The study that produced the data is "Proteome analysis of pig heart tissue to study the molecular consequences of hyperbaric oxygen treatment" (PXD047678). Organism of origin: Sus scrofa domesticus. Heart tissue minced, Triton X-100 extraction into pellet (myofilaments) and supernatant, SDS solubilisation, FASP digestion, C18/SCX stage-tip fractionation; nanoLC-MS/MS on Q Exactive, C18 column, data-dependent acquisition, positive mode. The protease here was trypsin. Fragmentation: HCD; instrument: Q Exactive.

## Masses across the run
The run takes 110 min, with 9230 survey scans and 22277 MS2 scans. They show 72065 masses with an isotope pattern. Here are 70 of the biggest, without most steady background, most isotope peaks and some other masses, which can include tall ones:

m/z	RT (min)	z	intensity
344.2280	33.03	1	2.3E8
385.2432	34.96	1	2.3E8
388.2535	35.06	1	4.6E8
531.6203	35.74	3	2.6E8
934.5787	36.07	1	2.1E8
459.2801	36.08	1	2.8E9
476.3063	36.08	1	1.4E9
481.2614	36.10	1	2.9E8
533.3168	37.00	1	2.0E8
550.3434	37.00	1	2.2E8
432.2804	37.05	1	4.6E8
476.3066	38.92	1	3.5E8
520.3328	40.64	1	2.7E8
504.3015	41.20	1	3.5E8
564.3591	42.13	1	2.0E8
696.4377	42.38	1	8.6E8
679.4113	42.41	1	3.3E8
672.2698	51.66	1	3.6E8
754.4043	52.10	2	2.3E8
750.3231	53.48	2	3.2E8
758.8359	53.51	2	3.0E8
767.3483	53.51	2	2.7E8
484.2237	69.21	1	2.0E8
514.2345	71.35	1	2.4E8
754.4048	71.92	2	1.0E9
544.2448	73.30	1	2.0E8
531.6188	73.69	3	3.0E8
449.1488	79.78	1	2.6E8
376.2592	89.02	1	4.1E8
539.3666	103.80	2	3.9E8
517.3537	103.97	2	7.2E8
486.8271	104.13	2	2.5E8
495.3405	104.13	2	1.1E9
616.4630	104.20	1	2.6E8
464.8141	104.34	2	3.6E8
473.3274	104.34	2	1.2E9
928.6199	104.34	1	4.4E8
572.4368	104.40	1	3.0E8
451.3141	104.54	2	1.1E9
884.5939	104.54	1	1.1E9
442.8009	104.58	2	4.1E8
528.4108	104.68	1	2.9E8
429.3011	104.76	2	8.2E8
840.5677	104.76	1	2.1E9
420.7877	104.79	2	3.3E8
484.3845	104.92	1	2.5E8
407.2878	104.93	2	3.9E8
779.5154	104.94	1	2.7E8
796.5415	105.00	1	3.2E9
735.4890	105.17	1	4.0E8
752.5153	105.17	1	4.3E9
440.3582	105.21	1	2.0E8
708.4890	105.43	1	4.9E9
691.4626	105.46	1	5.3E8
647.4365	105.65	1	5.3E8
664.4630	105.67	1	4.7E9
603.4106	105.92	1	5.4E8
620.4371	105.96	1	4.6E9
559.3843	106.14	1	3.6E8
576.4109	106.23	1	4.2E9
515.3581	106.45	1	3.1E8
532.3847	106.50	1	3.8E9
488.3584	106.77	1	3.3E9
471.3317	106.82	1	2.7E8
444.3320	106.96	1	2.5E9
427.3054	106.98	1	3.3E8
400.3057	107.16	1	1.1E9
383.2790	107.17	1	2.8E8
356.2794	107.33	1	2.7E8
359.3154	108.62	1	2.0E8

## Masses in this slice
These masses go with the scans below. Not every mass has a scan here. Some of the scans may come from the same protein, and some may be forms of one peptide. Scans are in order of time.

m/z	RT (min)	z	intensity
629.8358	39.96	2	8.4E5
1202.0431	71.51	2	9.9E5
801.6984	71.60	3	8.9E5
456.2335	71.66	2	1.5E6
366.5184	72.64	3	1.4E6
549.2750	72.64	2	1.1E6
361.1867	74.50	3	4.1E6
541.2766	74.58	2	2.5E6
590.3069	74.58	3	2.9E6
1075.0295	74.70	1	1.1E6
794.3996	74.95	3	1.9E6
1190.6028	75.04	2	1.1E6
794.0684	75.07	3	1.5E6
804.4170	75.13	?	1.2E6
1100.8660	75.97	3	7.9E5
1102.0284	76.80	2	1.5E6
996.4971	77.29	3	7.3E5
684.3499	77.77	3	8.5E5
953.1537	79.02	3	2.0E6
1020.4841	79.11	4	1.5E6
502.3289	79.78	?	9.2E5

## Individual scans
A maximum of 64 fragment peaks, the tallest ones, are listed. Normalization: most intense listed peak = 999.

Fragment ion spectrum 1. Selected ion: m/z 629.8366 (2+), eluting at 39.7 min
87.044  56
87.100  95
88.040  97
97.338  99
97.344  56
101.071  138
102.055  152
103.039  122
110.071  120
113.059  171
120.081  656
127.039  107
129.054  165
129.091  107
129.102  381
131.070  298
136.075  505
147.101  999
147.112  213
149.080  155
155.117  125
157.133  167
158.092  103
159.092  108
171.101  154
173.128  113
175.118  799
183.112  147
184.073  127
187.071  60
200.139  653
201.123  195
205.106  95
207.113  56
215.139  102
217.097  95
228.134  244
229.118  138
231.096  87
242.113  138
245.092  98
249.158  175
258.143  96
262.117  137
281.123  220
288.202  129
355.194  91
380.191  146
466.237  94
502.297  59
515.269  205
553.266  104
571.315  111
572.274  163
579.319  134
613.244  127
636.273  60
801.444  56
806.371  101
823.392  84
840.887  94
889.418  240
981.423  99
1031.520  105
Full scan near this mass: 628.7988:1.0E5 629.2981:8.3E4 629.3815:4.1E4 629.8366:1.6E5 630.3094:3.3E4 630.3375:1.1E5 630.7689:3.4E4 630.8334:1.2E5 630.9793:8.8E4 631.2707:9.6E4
Best hit: NITEIADLNQK
Estimated confidence: very likely
Other candidates: none
Peaks accounted for: Imm-D 88.04, Imm-Q 101.07, Imm-E 102.06, y1-H2O 129.10, y1 147.11, a2 200.14, b2 228.13, y2-NH3 258.14, y4 502.30, y7 801.44

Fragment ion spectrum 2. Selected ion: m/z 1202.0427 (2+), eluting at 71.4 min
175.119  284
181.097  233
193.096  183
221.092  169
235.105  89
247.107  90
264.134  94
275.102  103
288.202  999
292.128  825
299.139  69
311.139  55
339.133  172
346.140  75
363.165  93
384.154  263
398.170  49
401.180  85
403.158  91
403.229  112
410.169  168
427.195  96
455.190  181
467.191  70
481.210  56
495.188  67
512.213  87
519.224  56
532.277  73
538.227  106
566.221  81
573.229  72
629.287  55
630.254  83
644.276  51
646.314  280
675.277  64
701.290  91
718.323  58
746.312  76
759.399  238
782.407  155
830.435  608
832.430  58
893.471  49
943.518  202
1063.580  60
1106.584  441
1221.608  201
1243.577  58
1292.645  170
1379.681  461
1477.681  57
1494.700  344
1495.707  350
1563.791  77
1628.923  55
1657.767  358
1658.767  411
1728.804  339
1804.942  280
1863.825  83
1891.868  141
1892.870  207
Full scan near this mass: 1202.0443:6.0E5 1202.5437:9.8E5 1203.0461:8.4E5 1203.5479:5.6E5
Best hit: GYYQYAYDSADYIALNEDLR
Estimated confidence: near certain
Other candidates: none
Peaks accounted for: y1 175.12, a2 193.10, b2 221.09, int(YA) 235.11, int(YQ-CO) 264.13, y2 288.20, int(YQ) 292.13, int(QYA) 363.17, b3 384.15, int(YAY) 398.17, y3 403.23, int(YYQ) 455.19, b4-NH3 495.19, b4 512.21, y5-NH3 629.29, y5 646.31, b5 675.28, a6 718.32, b6 746.31, y6 759.40, y7 830.44, y8 943.52, y9 1106.58, y10 1221.61, y11 1292.65, y12 1379.68, y13-NH3 1477.68, y13 1494.70, y13 13C 1495.71, y14 1657.77, y14 13C 1658.77, y15 1728.80, y16 1891.87, y16 13C 1892.87

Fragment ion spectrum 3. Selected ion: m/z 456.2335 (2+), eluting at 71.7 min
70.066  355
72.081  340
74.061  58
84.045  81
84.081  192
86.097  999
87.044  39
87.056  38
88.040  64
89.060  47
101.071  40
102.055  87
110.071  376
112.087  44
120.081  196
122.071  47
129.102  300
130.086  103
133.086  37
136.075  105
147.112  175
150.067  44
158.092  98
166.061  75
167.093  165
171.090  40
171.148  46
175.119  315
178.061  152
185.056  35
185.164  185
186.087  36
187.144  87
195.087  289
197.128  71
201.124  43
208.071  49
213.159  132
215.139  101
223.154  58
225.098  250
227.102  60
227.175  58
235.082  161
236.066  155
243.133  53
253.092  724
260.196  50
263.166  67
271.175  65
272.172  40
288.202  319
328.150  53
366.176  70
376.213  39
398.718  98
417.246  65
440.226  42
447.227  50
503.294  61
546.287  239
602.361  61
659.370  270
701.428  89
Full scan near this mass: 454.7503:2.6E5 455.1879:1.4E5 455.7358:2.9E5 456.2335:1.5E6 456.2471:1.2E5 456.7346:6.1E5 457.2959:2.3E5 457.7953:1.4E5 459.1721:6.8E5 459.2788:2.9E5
Best hit: DHIEEIR
Estimated confidence: near certain
Other candidates: none
Peaks accounted for: Imm-E-H2O 84.05, Imm-L/I 86.10, a1 88.04, Imm-E 102.06, Imm-H 110.07, Imm-R-NH3 112.09, y1-NH3 158.09, y1 175.12, int(IE-CO) 215.14, a2 225.10, b2-H2O 235.08, int(IE) 243.13, b2 253.09, y2-NH3 271.18, y2 288.20, b3 366.18, y6^2 398.72, y3 417.25, precursor-H2O^2 447.23, y4 546.29, y5 659.37

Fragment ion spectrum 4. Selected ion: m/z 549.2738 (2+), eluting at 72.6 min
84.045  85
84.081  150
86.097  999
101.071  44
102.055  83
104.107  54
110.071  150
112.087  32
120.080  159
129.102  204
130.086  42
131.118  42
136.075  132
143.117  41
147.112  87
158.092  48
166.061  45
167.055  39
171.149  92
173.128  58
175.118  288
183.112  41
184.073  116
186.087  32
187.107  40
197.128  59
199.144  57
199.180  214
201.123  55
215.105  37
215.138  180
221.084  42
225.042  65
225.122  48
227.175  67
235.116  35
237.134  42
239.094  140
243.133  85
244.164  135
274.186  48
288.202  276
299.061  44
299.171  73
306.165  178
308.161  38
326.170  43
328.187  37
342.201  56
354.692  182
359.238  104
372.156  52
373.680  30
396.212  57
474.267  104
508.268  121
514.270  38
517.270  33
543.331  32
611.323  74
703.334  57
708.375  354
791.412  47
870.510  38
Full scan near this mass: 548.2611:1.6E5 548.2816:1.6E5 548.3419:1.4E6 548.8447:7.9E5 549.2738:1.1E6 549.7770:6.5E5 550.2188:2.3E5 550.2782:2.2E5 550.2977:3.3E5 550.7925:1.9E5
Best hit: ELM(ox)PHDLAR
Estimated confidence: near certain
Other candidates: none
Peaks accounted for: Imm-E-H2O 84.05, Imm-L/I 86.10, a1 102.06, Imm-H 110.07, Imm-R-NH3 112.09, y1-NH3 158.09, y1 175.12, a2 215.14, b2-H2O 225.12, int(PH) 235.12, b2 243.13, y5^2 306.17, b3-CH4SO 326.17, y6^2 354.69, y3 359.24, b3-H2O 372.16, y4 474.27, precursor-CH4SO^2 517.27, y5 611.32, y6 708.38, y7-CH4SO 791.41

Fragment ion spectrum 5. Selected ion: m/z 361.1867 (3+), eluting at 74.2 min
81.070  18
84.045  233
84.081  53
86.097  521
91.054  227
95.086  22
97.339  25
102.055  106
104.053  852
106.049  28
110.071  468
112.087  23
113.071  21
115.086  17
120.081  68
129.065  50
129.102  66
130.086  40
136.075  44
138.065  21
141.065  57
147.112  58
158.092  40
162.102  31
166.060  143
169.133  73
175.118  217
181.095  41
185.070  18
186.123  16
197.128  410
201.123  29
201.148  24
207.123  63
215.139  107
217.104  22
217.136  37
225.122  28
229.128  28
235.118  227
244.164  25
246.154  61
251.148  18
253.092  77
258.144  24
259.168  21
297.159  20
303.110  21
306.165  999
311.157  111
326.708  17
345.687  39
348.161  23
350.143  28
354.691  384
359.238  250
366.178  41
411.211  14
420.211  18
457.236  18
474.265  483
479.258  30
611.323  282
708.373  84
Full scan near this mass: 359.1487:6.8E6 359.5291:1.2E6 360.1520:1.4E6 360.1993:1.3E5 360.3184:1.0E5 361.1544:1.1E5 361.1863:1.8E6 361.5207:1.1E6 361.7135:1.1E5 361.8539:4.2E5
Relative to scan 4, this peptide measures about 15.99 Da lighter. Recurring here: scan 4's y1, y3, y4, y5, y5^2, y6 and y6^2.
Best hit: ELMPHDLAR
Estimated confidence: near certain
Other candidates: none
Peaks accounted for: Imm-E-H2O 84.05, Imm-L/I 86.10, a1 102.06, Imm-M 104.05, Imm-H 110.07, Imm-R-NH3 112.09, y1-NH3 158.09, y1 175.12, int(PH-CO) 207.12, a2 215.14, b2-H2O 225.12, y2-NH3 229.13, int(PH) 235.12, y2 246.15, int(HD) 253.09, y5-H2O^2 297.16, y5^2 306.17, y6-H2O^2 345.69, int(PHD) 350.14, y6^2 354.69, y3 359.24, y7^2 420.21, y4-NH3 457.24, y4 474.27, y5 611.32, y6 708.37

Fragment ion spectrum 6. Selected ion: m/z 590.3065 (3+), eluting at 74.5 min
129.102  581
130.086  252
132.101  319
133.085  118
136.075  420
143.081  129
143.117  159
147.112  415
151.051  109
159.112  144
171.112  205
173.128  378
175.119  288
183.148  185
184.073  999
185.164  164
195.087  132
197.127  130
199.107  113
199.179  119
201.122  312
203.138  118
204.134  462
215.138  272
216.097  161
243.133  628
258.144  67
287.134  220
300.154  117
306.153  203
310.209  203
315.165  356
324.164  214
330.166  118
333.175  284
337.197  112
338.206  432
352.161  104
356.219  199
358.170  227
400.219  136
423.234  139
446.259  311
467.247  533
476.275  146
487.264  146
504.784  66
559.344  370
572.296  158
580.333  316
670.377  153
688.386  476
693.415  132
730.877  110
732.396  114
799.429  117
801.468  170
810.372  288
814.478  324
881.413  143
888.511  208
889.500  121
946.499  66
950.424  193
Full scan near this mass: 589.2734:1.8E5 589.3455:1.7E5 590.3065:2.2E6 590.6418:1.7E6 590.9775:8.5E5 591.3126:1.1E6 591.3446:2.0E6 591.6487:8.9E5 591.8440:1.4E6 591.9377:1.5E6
Best hit: VSHVS(fo)TGGGASLELLEGK
Estimated confidence: toss-up
Other candidates: VSHVST(fo)GGGASLELLEGK [long shot]
The peaks do not settle the modification site.
Peaks accounted for (first sequence): y1-H2O 129.10, y1-NH3 130.09, y1 147.11, a2 159.11, y2 204.13, int(TGG) 216.10, int(LEG) 300.15, b3-H2O 306.15, y3-H2O 315.17, b3 324.16, int(SLE) 330.17, y3 333.18, int(LEL-H2O) 338.21, int(HVS(fo)) 352.16, int(LEL) 356.22, b4 423.23, y4 446.26, y5 559.34, y6-H2O 670.38, y6 688.39, y7 801.47, b9 810.37, b10 881.41, b11-H2O 950.42

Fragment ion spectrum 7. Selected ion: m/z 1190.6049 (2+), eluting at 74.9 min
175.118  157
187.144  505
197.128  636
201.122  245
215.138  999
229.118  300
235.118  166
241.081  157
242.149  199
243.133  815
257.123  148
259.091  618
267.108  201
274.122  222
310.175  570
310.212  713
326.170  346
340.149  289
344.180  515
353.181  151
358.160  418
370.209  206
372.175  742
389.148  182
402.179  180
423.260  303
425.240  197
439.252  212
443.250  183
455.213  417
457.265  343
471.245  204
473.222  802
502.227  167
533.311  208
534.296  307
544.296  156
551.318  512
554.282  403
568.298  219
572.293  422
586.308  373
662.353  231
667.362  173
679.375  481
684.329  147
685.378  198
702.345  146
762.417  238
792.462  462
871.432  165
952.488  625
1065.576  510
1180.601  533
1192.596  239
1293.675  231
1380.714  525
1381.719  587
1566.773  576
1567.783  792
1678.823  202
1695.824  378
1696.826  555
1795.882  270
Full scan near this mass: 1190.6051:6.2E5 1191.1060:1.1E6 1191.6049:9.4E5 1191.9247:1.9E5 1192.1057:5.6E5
Best hit: ITLEEVEGESLDLC(cam)LQQLYK
Estimated confidence: near certain
Other candidates: none
Peaks accounted for: a2 187.14, b2-H2O 197.13, int(SL) 201.12, b2 215.14, int(EV) 229.12, int(EE-H2O) 241.08, int(LQ) 242.15, int(LE) 243.13, int(QQ) 257.12, int(EE) 259.09, int(LC(cam)) 274.12, y2 310.18, b3-H2O 310.21, int(TLE-H2O) 326.17, int(EEV-H2O) 340.15, int(TLE) 344.18, int(EEV) 358.16, int(LQQ) 370.21, int(LEE) 372.18, int(DLC(cam)) 389.15, int(C(cam)LQ) 402.18, y3 423.26, b4-H2O 439.25, b4 457.27, int(LEEV) 471.25, int(TLEE) 473.22, y4-H2O 533.31, y4-NH3 534.30, y4 551.32, b5-H2O 568.30, b5 586.31, y5-NH3 662.35, b6-H2O 667.36, y5 679.38, b6 685.38, y6 792.46, b8 871.43, y7 952.49, y8 1065.58, y9 1180.60, y10 1293.68, y11 1380.71, y11 13C 1381.72, y13 1566.77, y13 13C 1567.78, y14 1695.82, y14 13C 1696.83

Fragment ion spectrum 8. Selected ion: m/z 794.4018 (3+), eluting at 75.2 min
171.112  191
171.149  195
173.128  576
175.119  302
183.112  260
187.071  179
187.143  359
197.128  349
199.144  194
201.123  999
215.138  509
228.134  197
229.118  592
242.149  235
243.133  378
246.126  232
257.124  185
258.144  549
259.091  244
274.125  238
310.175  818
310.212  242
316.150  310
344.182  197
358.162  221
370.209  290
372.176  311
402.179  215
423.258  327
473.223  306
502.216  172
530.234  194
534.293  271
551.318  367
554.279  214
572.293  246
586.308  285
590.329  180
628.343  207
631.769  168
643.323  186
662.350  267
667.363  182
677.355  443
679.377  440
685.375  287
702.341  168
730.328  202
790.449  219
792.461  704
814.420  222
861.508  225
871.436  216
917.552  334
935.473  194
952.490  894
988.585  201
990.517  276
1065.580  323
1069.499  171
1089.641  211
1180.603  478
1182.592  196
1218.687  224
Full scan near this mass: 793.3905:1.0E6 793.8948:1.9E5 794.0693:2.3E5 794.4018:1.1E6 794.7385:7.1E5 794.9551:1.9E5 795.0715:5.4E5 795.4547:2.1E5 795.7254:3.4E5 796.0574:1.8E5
Best hit: ITLEEVEGESLDLC(cam)LQQLYK isolated at M+1
Estimated confidence: near certain
Other candidates: none
Peaks accounted for: int(SL-CO) 173.13, int(SL-H2O) 183.11, int(EG) 187.07, a2 187.14, b2-H2O 197.13, int(SL) 201.12, b2 215.14, int(EV) 229.12, int(LQ) 242.15, int(LE) 243.13, int(QQ) 257.12, int(EE) 259.09, y2 310.18, b3-H2O 310.21, int(SLD) 316.15, int(TLE) 344.18, int(EEV) 358.16, int(LQQ) 370.21, int(LEE) 372.18, int(C(cam)LQ) 402.18, y3 423.26, int(TLEE) 473.22, int(C(cam)LQQ) 530.23, y4-NH3 534.29, y4 551.32, b5 586.31, y5-NH3 662.35, b6-H2O 667.36, y5 679.38, b6 685.38, y6 792.46, b7 814.42, b8 871.44, y7-NH3 935.47, y7 952.49, y8 1065.58, b10-H2O 1069.50, y9 1180.60, b11-H2O 1182.59

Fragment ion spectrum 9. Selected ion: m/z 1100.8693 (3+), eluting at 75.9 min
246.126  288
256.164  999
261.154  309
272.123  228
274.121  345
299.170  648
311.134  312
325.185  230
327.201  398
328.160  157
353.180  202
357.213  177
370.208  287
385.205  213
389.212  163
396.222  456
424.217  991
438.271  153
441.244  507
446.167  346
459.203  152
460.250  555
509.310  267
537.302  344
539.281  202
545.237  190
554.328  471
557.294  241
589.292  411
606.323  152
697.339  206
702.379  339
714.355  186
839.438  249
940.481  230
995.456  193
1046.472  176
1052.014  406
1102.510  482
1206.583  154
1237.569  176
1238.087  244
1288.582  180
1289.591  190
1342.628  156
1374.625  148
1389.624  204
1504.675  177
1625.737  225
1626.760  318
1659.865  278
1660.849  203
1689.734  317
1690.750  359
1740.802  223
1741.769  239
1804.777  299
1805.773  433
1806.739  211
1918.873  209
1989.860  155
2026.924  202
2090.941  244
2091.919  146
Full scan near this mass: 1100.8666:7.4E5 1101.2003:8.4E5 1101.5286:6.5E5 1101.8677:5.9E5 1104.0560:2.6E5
Best hit: AAIANLC(cam)IGDVITAIDGENTSNM(ox)THLEAQNK
Estimated confidence: near certain
Other candidates: none
Peaks accounted for: int(LC(cam)-CO) 246.13, b3 256.16, y2 261.15, int(GDV) 272.12, int(LC(cam)) 274.12, int(IAN) 299.17, b4 327.20, int(AIAN) 370.21, int(IGDV) 385.21, y3 389.21, b5-NH3 424.22, b5 441.24, int(C(cam)IGD) 446.17, int(ANLC(cam)) 459.20, y4 460.25, b6-NH3 537.30, b6 554.33, y5 589.29, b7-NH3 697.34, y6 702.38, b7 714.36, y7 839.44, y8 940.48, y23^2 1237.57, y11 1288.58, y11 13C 1289.59, y12 1389.62, y15-CH4SO 1625.74, y15 1689.73, y15 13C 1690.75, y16 1804.78, y16 13C 1805.77

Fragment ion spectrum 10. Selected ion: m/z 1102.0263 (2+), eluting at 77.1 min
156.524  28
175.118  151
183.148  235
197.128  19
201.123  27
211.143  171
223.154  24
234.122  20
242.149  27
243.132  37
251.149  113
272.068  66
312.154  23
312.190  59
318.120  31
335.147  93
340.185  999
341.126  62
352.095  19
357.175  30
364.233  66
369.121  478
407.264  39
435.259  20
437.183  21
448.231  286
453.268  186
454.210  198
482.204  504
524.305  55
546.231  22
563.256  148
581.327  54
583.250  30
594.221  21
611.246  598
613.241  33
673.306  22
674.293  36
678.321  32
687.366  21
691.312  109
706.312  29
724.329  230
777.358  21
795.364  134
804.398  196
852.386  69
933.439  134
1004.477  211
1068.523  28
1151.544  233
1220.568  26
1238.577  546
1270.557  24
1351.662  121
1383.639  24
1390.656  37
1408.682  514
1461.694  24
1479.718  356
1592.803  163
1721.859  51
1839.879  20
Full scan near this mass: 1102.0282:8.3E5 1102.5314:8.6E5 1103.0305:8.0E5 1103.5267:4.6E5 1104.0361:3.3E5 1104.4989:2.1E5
Best hit: C(cam)Q(-nh3)PLELAGLSFAELQDLC(cam)R
Estimated confidence: likely
Other candidates: none
Peaks accounted for: y1 175.12, int(PL-CO) 183.15, int(LS) 201.12, int(PL) 211.14, int(LQ) 242.15, int(LE) 243.13, b2 272.07, y2-NH3 318.12, y2 335.15, int(PLE) 340.19, a3 341.13, b3-NH3 352.10, int(LQD) 357.18, b3 369.12, y3 448.23, int(PLEL) 453.27, a4 454.21, b4 482.20, int(PLELA) 524.31, y4-NH3 546.23, y4 563.26, int(PLELAG) 581.33, a5 583.25, b5-NH3 594.22, b5 611.25, y5-H2O 673.31, y5-NH3 674.29, y5 691.31, b6-H2O 706.31, b6 724.33, b7-H2O 777.36, b7 795.36, y6 804.40, b8 852.39, y7 933.44, y8 1004.48, y9 1151.54, y10-H2O 1220.57, y10 1238.58, y11 1351.66, y12 1408.68, y13-H2O 1461.69, y13 1479.72, y14 1592.80

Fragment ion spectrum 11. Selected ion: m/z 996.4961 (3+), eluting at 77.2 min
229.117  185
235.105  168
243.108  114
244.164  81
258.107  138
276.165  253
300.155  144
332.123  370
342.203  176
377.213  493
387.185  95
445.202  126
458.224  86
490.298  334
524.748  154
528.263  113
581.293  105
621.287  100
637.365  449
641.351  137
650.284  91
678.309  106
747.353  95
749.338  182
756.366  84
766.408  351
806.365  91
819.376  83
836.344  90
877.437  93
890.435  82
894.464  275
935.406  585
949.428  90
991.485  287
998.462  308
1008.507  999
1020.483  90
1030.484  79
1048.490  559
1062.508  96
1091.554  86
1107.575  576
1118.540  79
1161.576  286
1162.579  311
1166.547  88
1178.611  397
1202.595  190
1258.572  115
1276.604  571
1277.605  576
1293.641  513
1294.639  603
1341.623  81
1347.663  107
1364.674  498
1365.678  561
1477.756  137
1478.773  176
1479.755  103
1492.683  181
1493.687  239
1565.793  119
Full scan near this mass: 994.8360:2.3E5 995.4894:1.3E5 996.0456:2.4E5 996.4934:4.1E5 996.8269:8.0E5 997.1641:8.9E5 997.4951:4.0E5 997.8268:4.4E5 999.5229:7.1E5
Best hit: VPSSSYGAGELLDFSLADAVNQEFLTTR
Estimated confidence: near certain
Other candidates: none
Peaks accounted for: int(LD) 229.12, int(FS) 235.11, int(NQ) 243.11, int(QE) 258.11, y2 276.17, int(GEL) 300.16, int(LLD) 342.20, y3 377.21, int(SLAD) 387.19, b5 458.22, y4 490.30, y10-NH3^2 581.29, b6 621.29, y5 637.37, b7 678.31, b8 749.34, y6 766.41, b9 806.37, y7-NH3 877.44, y7 894.46, b10 935.41, y8-NH3 991.49, y8 1008.51, b11-H2O 1030.48, b11 1048.49, y19^2 1091.55, y9 1107.58, b12 1161.58, b12 13C 1162.58, y10 1178.61, b13 1276.60, b13 13C 1277.61, y11 1293.64, y11 13C 1294.64, y12-NH3 1347.66, y12 1364.67, y12 13C 1365.68, y13 1477.76, b15-H2O 1492.68, b15-H2O 13C 1493.69

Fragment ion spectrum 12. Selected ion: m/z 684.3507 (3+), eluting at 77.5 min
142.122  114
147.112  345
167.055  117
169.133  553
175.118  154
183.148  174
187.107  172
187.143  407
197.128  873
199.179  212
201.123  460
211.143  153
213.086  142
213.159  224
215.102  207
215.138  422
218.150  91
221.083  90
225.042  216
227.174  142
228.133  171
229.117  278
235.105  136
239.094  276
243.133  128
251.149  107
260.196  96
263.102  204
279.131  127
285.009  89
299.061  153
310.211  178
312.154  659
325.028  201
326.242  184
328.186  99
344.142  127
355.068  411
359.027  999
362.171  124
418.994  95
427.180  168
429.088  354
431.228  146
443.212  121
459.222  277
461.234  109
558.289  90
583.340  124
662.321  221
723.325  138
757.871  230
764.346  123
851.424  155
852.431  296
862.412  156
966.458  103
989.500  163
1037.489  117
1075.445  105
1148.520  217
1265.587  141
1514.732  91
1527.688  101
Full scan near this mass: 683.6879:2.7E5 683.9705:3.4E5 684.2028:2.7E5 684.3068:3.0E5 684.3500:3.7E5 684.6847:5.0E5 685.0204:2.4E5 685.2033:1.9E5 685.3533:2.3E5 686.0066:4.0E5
Best hit: ITLPVDFVT(fo)ADKFDENAK
Estimated confidence: very likely
Other candidates: none
Peaks accounted for: y1 147.11, a2 187.14, b2-H2O 197.13, y2-NH3 201.12, b2 215.14, y2 218.15, b3-H2O 310.21, int(PVD) 312.15, y6^2 362.17, int(PVDF) 459.22, y4 461.23, int(PVDFV) 558.29, y6 723.33, y13^2 764.35, y7 851.42, y15^2 862.41, y8 966.46, y9 1037.49, y10-H2O 1148.52, y11 1265.59, y13 1527.69

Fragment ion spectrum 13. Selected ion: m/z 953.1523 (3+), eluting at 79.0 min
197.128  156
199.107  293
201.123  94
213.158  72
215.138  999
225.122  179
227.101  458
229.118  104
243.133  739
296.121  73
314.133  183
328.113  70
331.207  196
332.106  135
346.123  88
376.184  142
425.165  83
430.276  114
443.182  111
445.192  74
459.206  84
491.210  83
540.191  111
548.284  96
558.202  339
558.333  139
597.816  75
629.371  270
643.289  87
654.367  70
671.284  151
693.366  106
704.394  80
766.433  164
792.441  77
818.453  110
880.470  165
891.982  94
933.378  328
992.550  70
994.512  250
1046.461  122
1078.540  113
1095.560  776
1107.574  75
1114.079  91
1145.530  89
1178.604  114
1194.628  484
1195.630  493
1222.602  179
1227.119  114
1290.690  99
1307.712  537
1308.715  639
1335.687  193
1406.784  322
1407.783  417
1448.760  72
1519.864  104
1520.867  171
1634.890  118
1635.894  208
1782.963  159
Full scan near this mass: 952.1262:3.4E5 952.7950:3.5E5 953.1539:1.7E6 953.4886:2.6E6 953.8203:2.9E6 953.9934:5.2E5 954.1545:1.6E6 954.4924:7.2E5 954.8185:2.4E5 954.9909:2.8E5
Best hit: ELYPESEDLFDIVLVTNNHAQVGVR
Estimated confidence: near certain
Other candidates: none
Peaks accounted for: int(PE-CO) 199.11, int(VT) 201.12, int(IV) 213.16, a2 215.14, b2-H2O 225.12, int(PE) 227.10, int(DL) 229.12, b2 243.13, int(PES-H2O) 296.12, int(PES) 314.13, y3 331.21, int(SED) 332.11, int(DLF) 376.18, y4 430.28, int(SEDL) 445.19, int(DLFD) 491.21, y10^2 548.28, int(PESED) 558.20, y5 558.33, y11^2 597.82, y6 629.37, int(PESEDL) 671.28, y7 766.43, y8 880.47, y9 994.51, y10-NH3 1078.54, y10 1095.56, y11 1194.63, y11 13C 1195.63, y12-NH3 1290.69, y12 1307.71, y12 13C 1308.72, y13 1406.78, y13 13C 1407.78, y14 1519.86, y14 13C 1520.87, y15 1634.89, y15 13C 1635.89
Probable second peptide in the scan: ETDLLLDDSLVSLFGNR (2+), giving b3 346.12, b4 459.21, y6 693.37, y9 992.55, y10 1107.57, y11 1222.60, y12 1335.69, y13 1448.76

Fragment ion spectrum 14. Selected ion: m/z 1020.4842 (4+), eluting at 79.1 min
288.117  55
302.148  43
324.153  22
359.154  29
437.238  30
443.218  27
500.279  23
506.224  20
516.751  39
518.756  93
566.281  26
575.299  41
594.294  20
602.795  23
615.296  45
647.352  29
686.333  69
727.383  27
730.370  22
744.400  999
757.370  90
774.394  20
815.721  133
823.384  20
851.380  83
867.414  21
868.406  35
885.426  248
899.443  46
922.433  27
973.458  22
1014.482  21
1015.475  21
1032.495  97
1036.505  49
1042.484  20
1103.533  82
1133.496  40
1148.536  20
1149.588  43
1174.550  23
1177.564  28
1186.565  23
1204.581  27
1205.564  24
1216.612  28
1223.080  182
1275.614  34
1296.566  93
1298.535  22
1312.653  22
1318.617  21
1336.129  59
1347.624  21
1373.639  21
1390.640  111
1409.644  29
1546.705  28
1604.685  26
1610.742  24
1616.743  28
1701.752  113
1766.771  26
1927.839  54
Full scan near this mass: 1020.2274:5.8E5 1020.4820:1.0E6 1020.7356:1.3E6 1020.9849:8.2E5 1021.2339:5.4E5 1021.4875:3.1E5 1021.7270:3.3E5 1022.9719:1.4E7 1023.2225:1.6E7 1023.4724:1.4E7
Best hit: PGFFAHAGFC(cam)LEHAPC(cam)PPGAGVAALGGC(cam)GGGGRPARRC(cam)AR isolated at M+2
Estimated confidence: long shot
Other candidates: TLAPSSEAEVAPVPVKDMGIM(ox)WTQEETSEDSQLESLR isolated at M+2 [long shot]; TLAPSSEAEVAPVPVKDM(ox)GIMWTQ(deam)EETSEDSQLESLR isolated at M+1 [long shot]; TLAPSSEAEVAPVPVKDM(ox)GIMWTQEETSEDSQ(deam)LESLR isolated at M+1 [long shot]
Peaks accounted for (first sequence): b3 302.15, precursor-H2O^4 1015.48, a11 1177.56, y35^3 1186.57, b11 1205.56

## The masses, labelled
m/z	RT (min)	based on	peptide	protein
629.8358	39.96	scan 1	NITEIADLNQK	Troponin I, cardiac muscle (A0A8D0ZJE9)
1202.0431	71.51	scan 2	GYYQYAYDSADYIALNEDLR	Ig-like domain-containing protein (A0A8D0RJ05)
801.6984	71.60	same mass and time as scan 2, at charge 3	GYYQYAYDSADYIALNEDLR	Ig-like domain-containing protein (A0A8D0RJ05)
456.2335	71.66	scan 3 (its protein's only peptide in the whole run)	DHIEEIR	OGN (rests on one peptide)
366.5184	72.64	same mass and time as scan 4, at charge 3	ELM(ox)PHDLAR	LCTHIO
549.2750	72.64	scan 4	ELM(ox)PHDLAR	LCTHIO
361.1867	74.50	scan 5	ELMPHDLAR	LCTHIO
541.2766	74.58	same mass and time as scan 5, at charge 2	ELMPHDLAR	LCTHIO
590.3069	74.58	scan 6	VSHVS(fo)TGGGASLELLEGK (site uncertain)	PGK1 (or a close relative)
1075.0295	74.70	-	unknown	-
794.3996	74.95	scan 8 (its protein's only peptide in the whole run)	ITLEEVEGESLDLC(cam)LQQLYK isolated at M+1	PPM1E (rests on one peptide)
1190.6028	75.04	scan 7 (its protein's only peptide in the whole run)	ITLEEVEGESLDLC(cam)LQQLYK	PPM1E (rests on one peptide)
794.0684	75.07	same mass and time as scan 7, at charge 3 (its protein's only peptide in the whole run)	ITLEEVEGESLDLC(cam)LQQLYK	PPM1E (rests on one peptide)
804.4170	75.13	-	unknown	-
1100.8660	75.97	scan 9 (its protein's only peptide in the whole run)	AAIANLC(cam)IGDVITAIDGENTSNM(ox)THLEAQNK	PDLIM1 (rests on one peptide)
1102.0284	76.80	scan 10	C(cam)Q(-nh3)PLELAGLSFAELQDLC(cam)R (uncertain)	Troponin I, cardiac muscle (A0A8D0ZJE9), if the peptide is right
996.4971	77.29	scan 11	VPSSSYGAGELLDFSLADAVNQEFLTTR	DES
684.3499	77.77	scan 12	ITLPVDFVT(fo)ADKFDENAK	PGK1
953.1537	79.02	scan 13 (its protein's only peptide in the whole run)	ELYPESEDLFDIVLVTNNHAQVGVR	5'-nucleotidase, cytosolic IA (A0A4X1VW19) (rests on one peptide)
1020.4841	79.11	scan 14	PGFFAHAGFC(cam)LEHAPC(cam)PPGAGVAALGGC(cam)GGGGRPARRC(cam)AR isolated at M+2 (only a guess)	-
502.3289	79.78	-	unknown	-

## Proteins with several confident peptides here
- Scans 6 and 12: 2 peptides of Phosphoglycerate kinase 1 (PGK1, Q7SIB7). These scans cover residues 280-297 and 389-406 of its 417 residues. 1 of the peptides could also come from a close relative.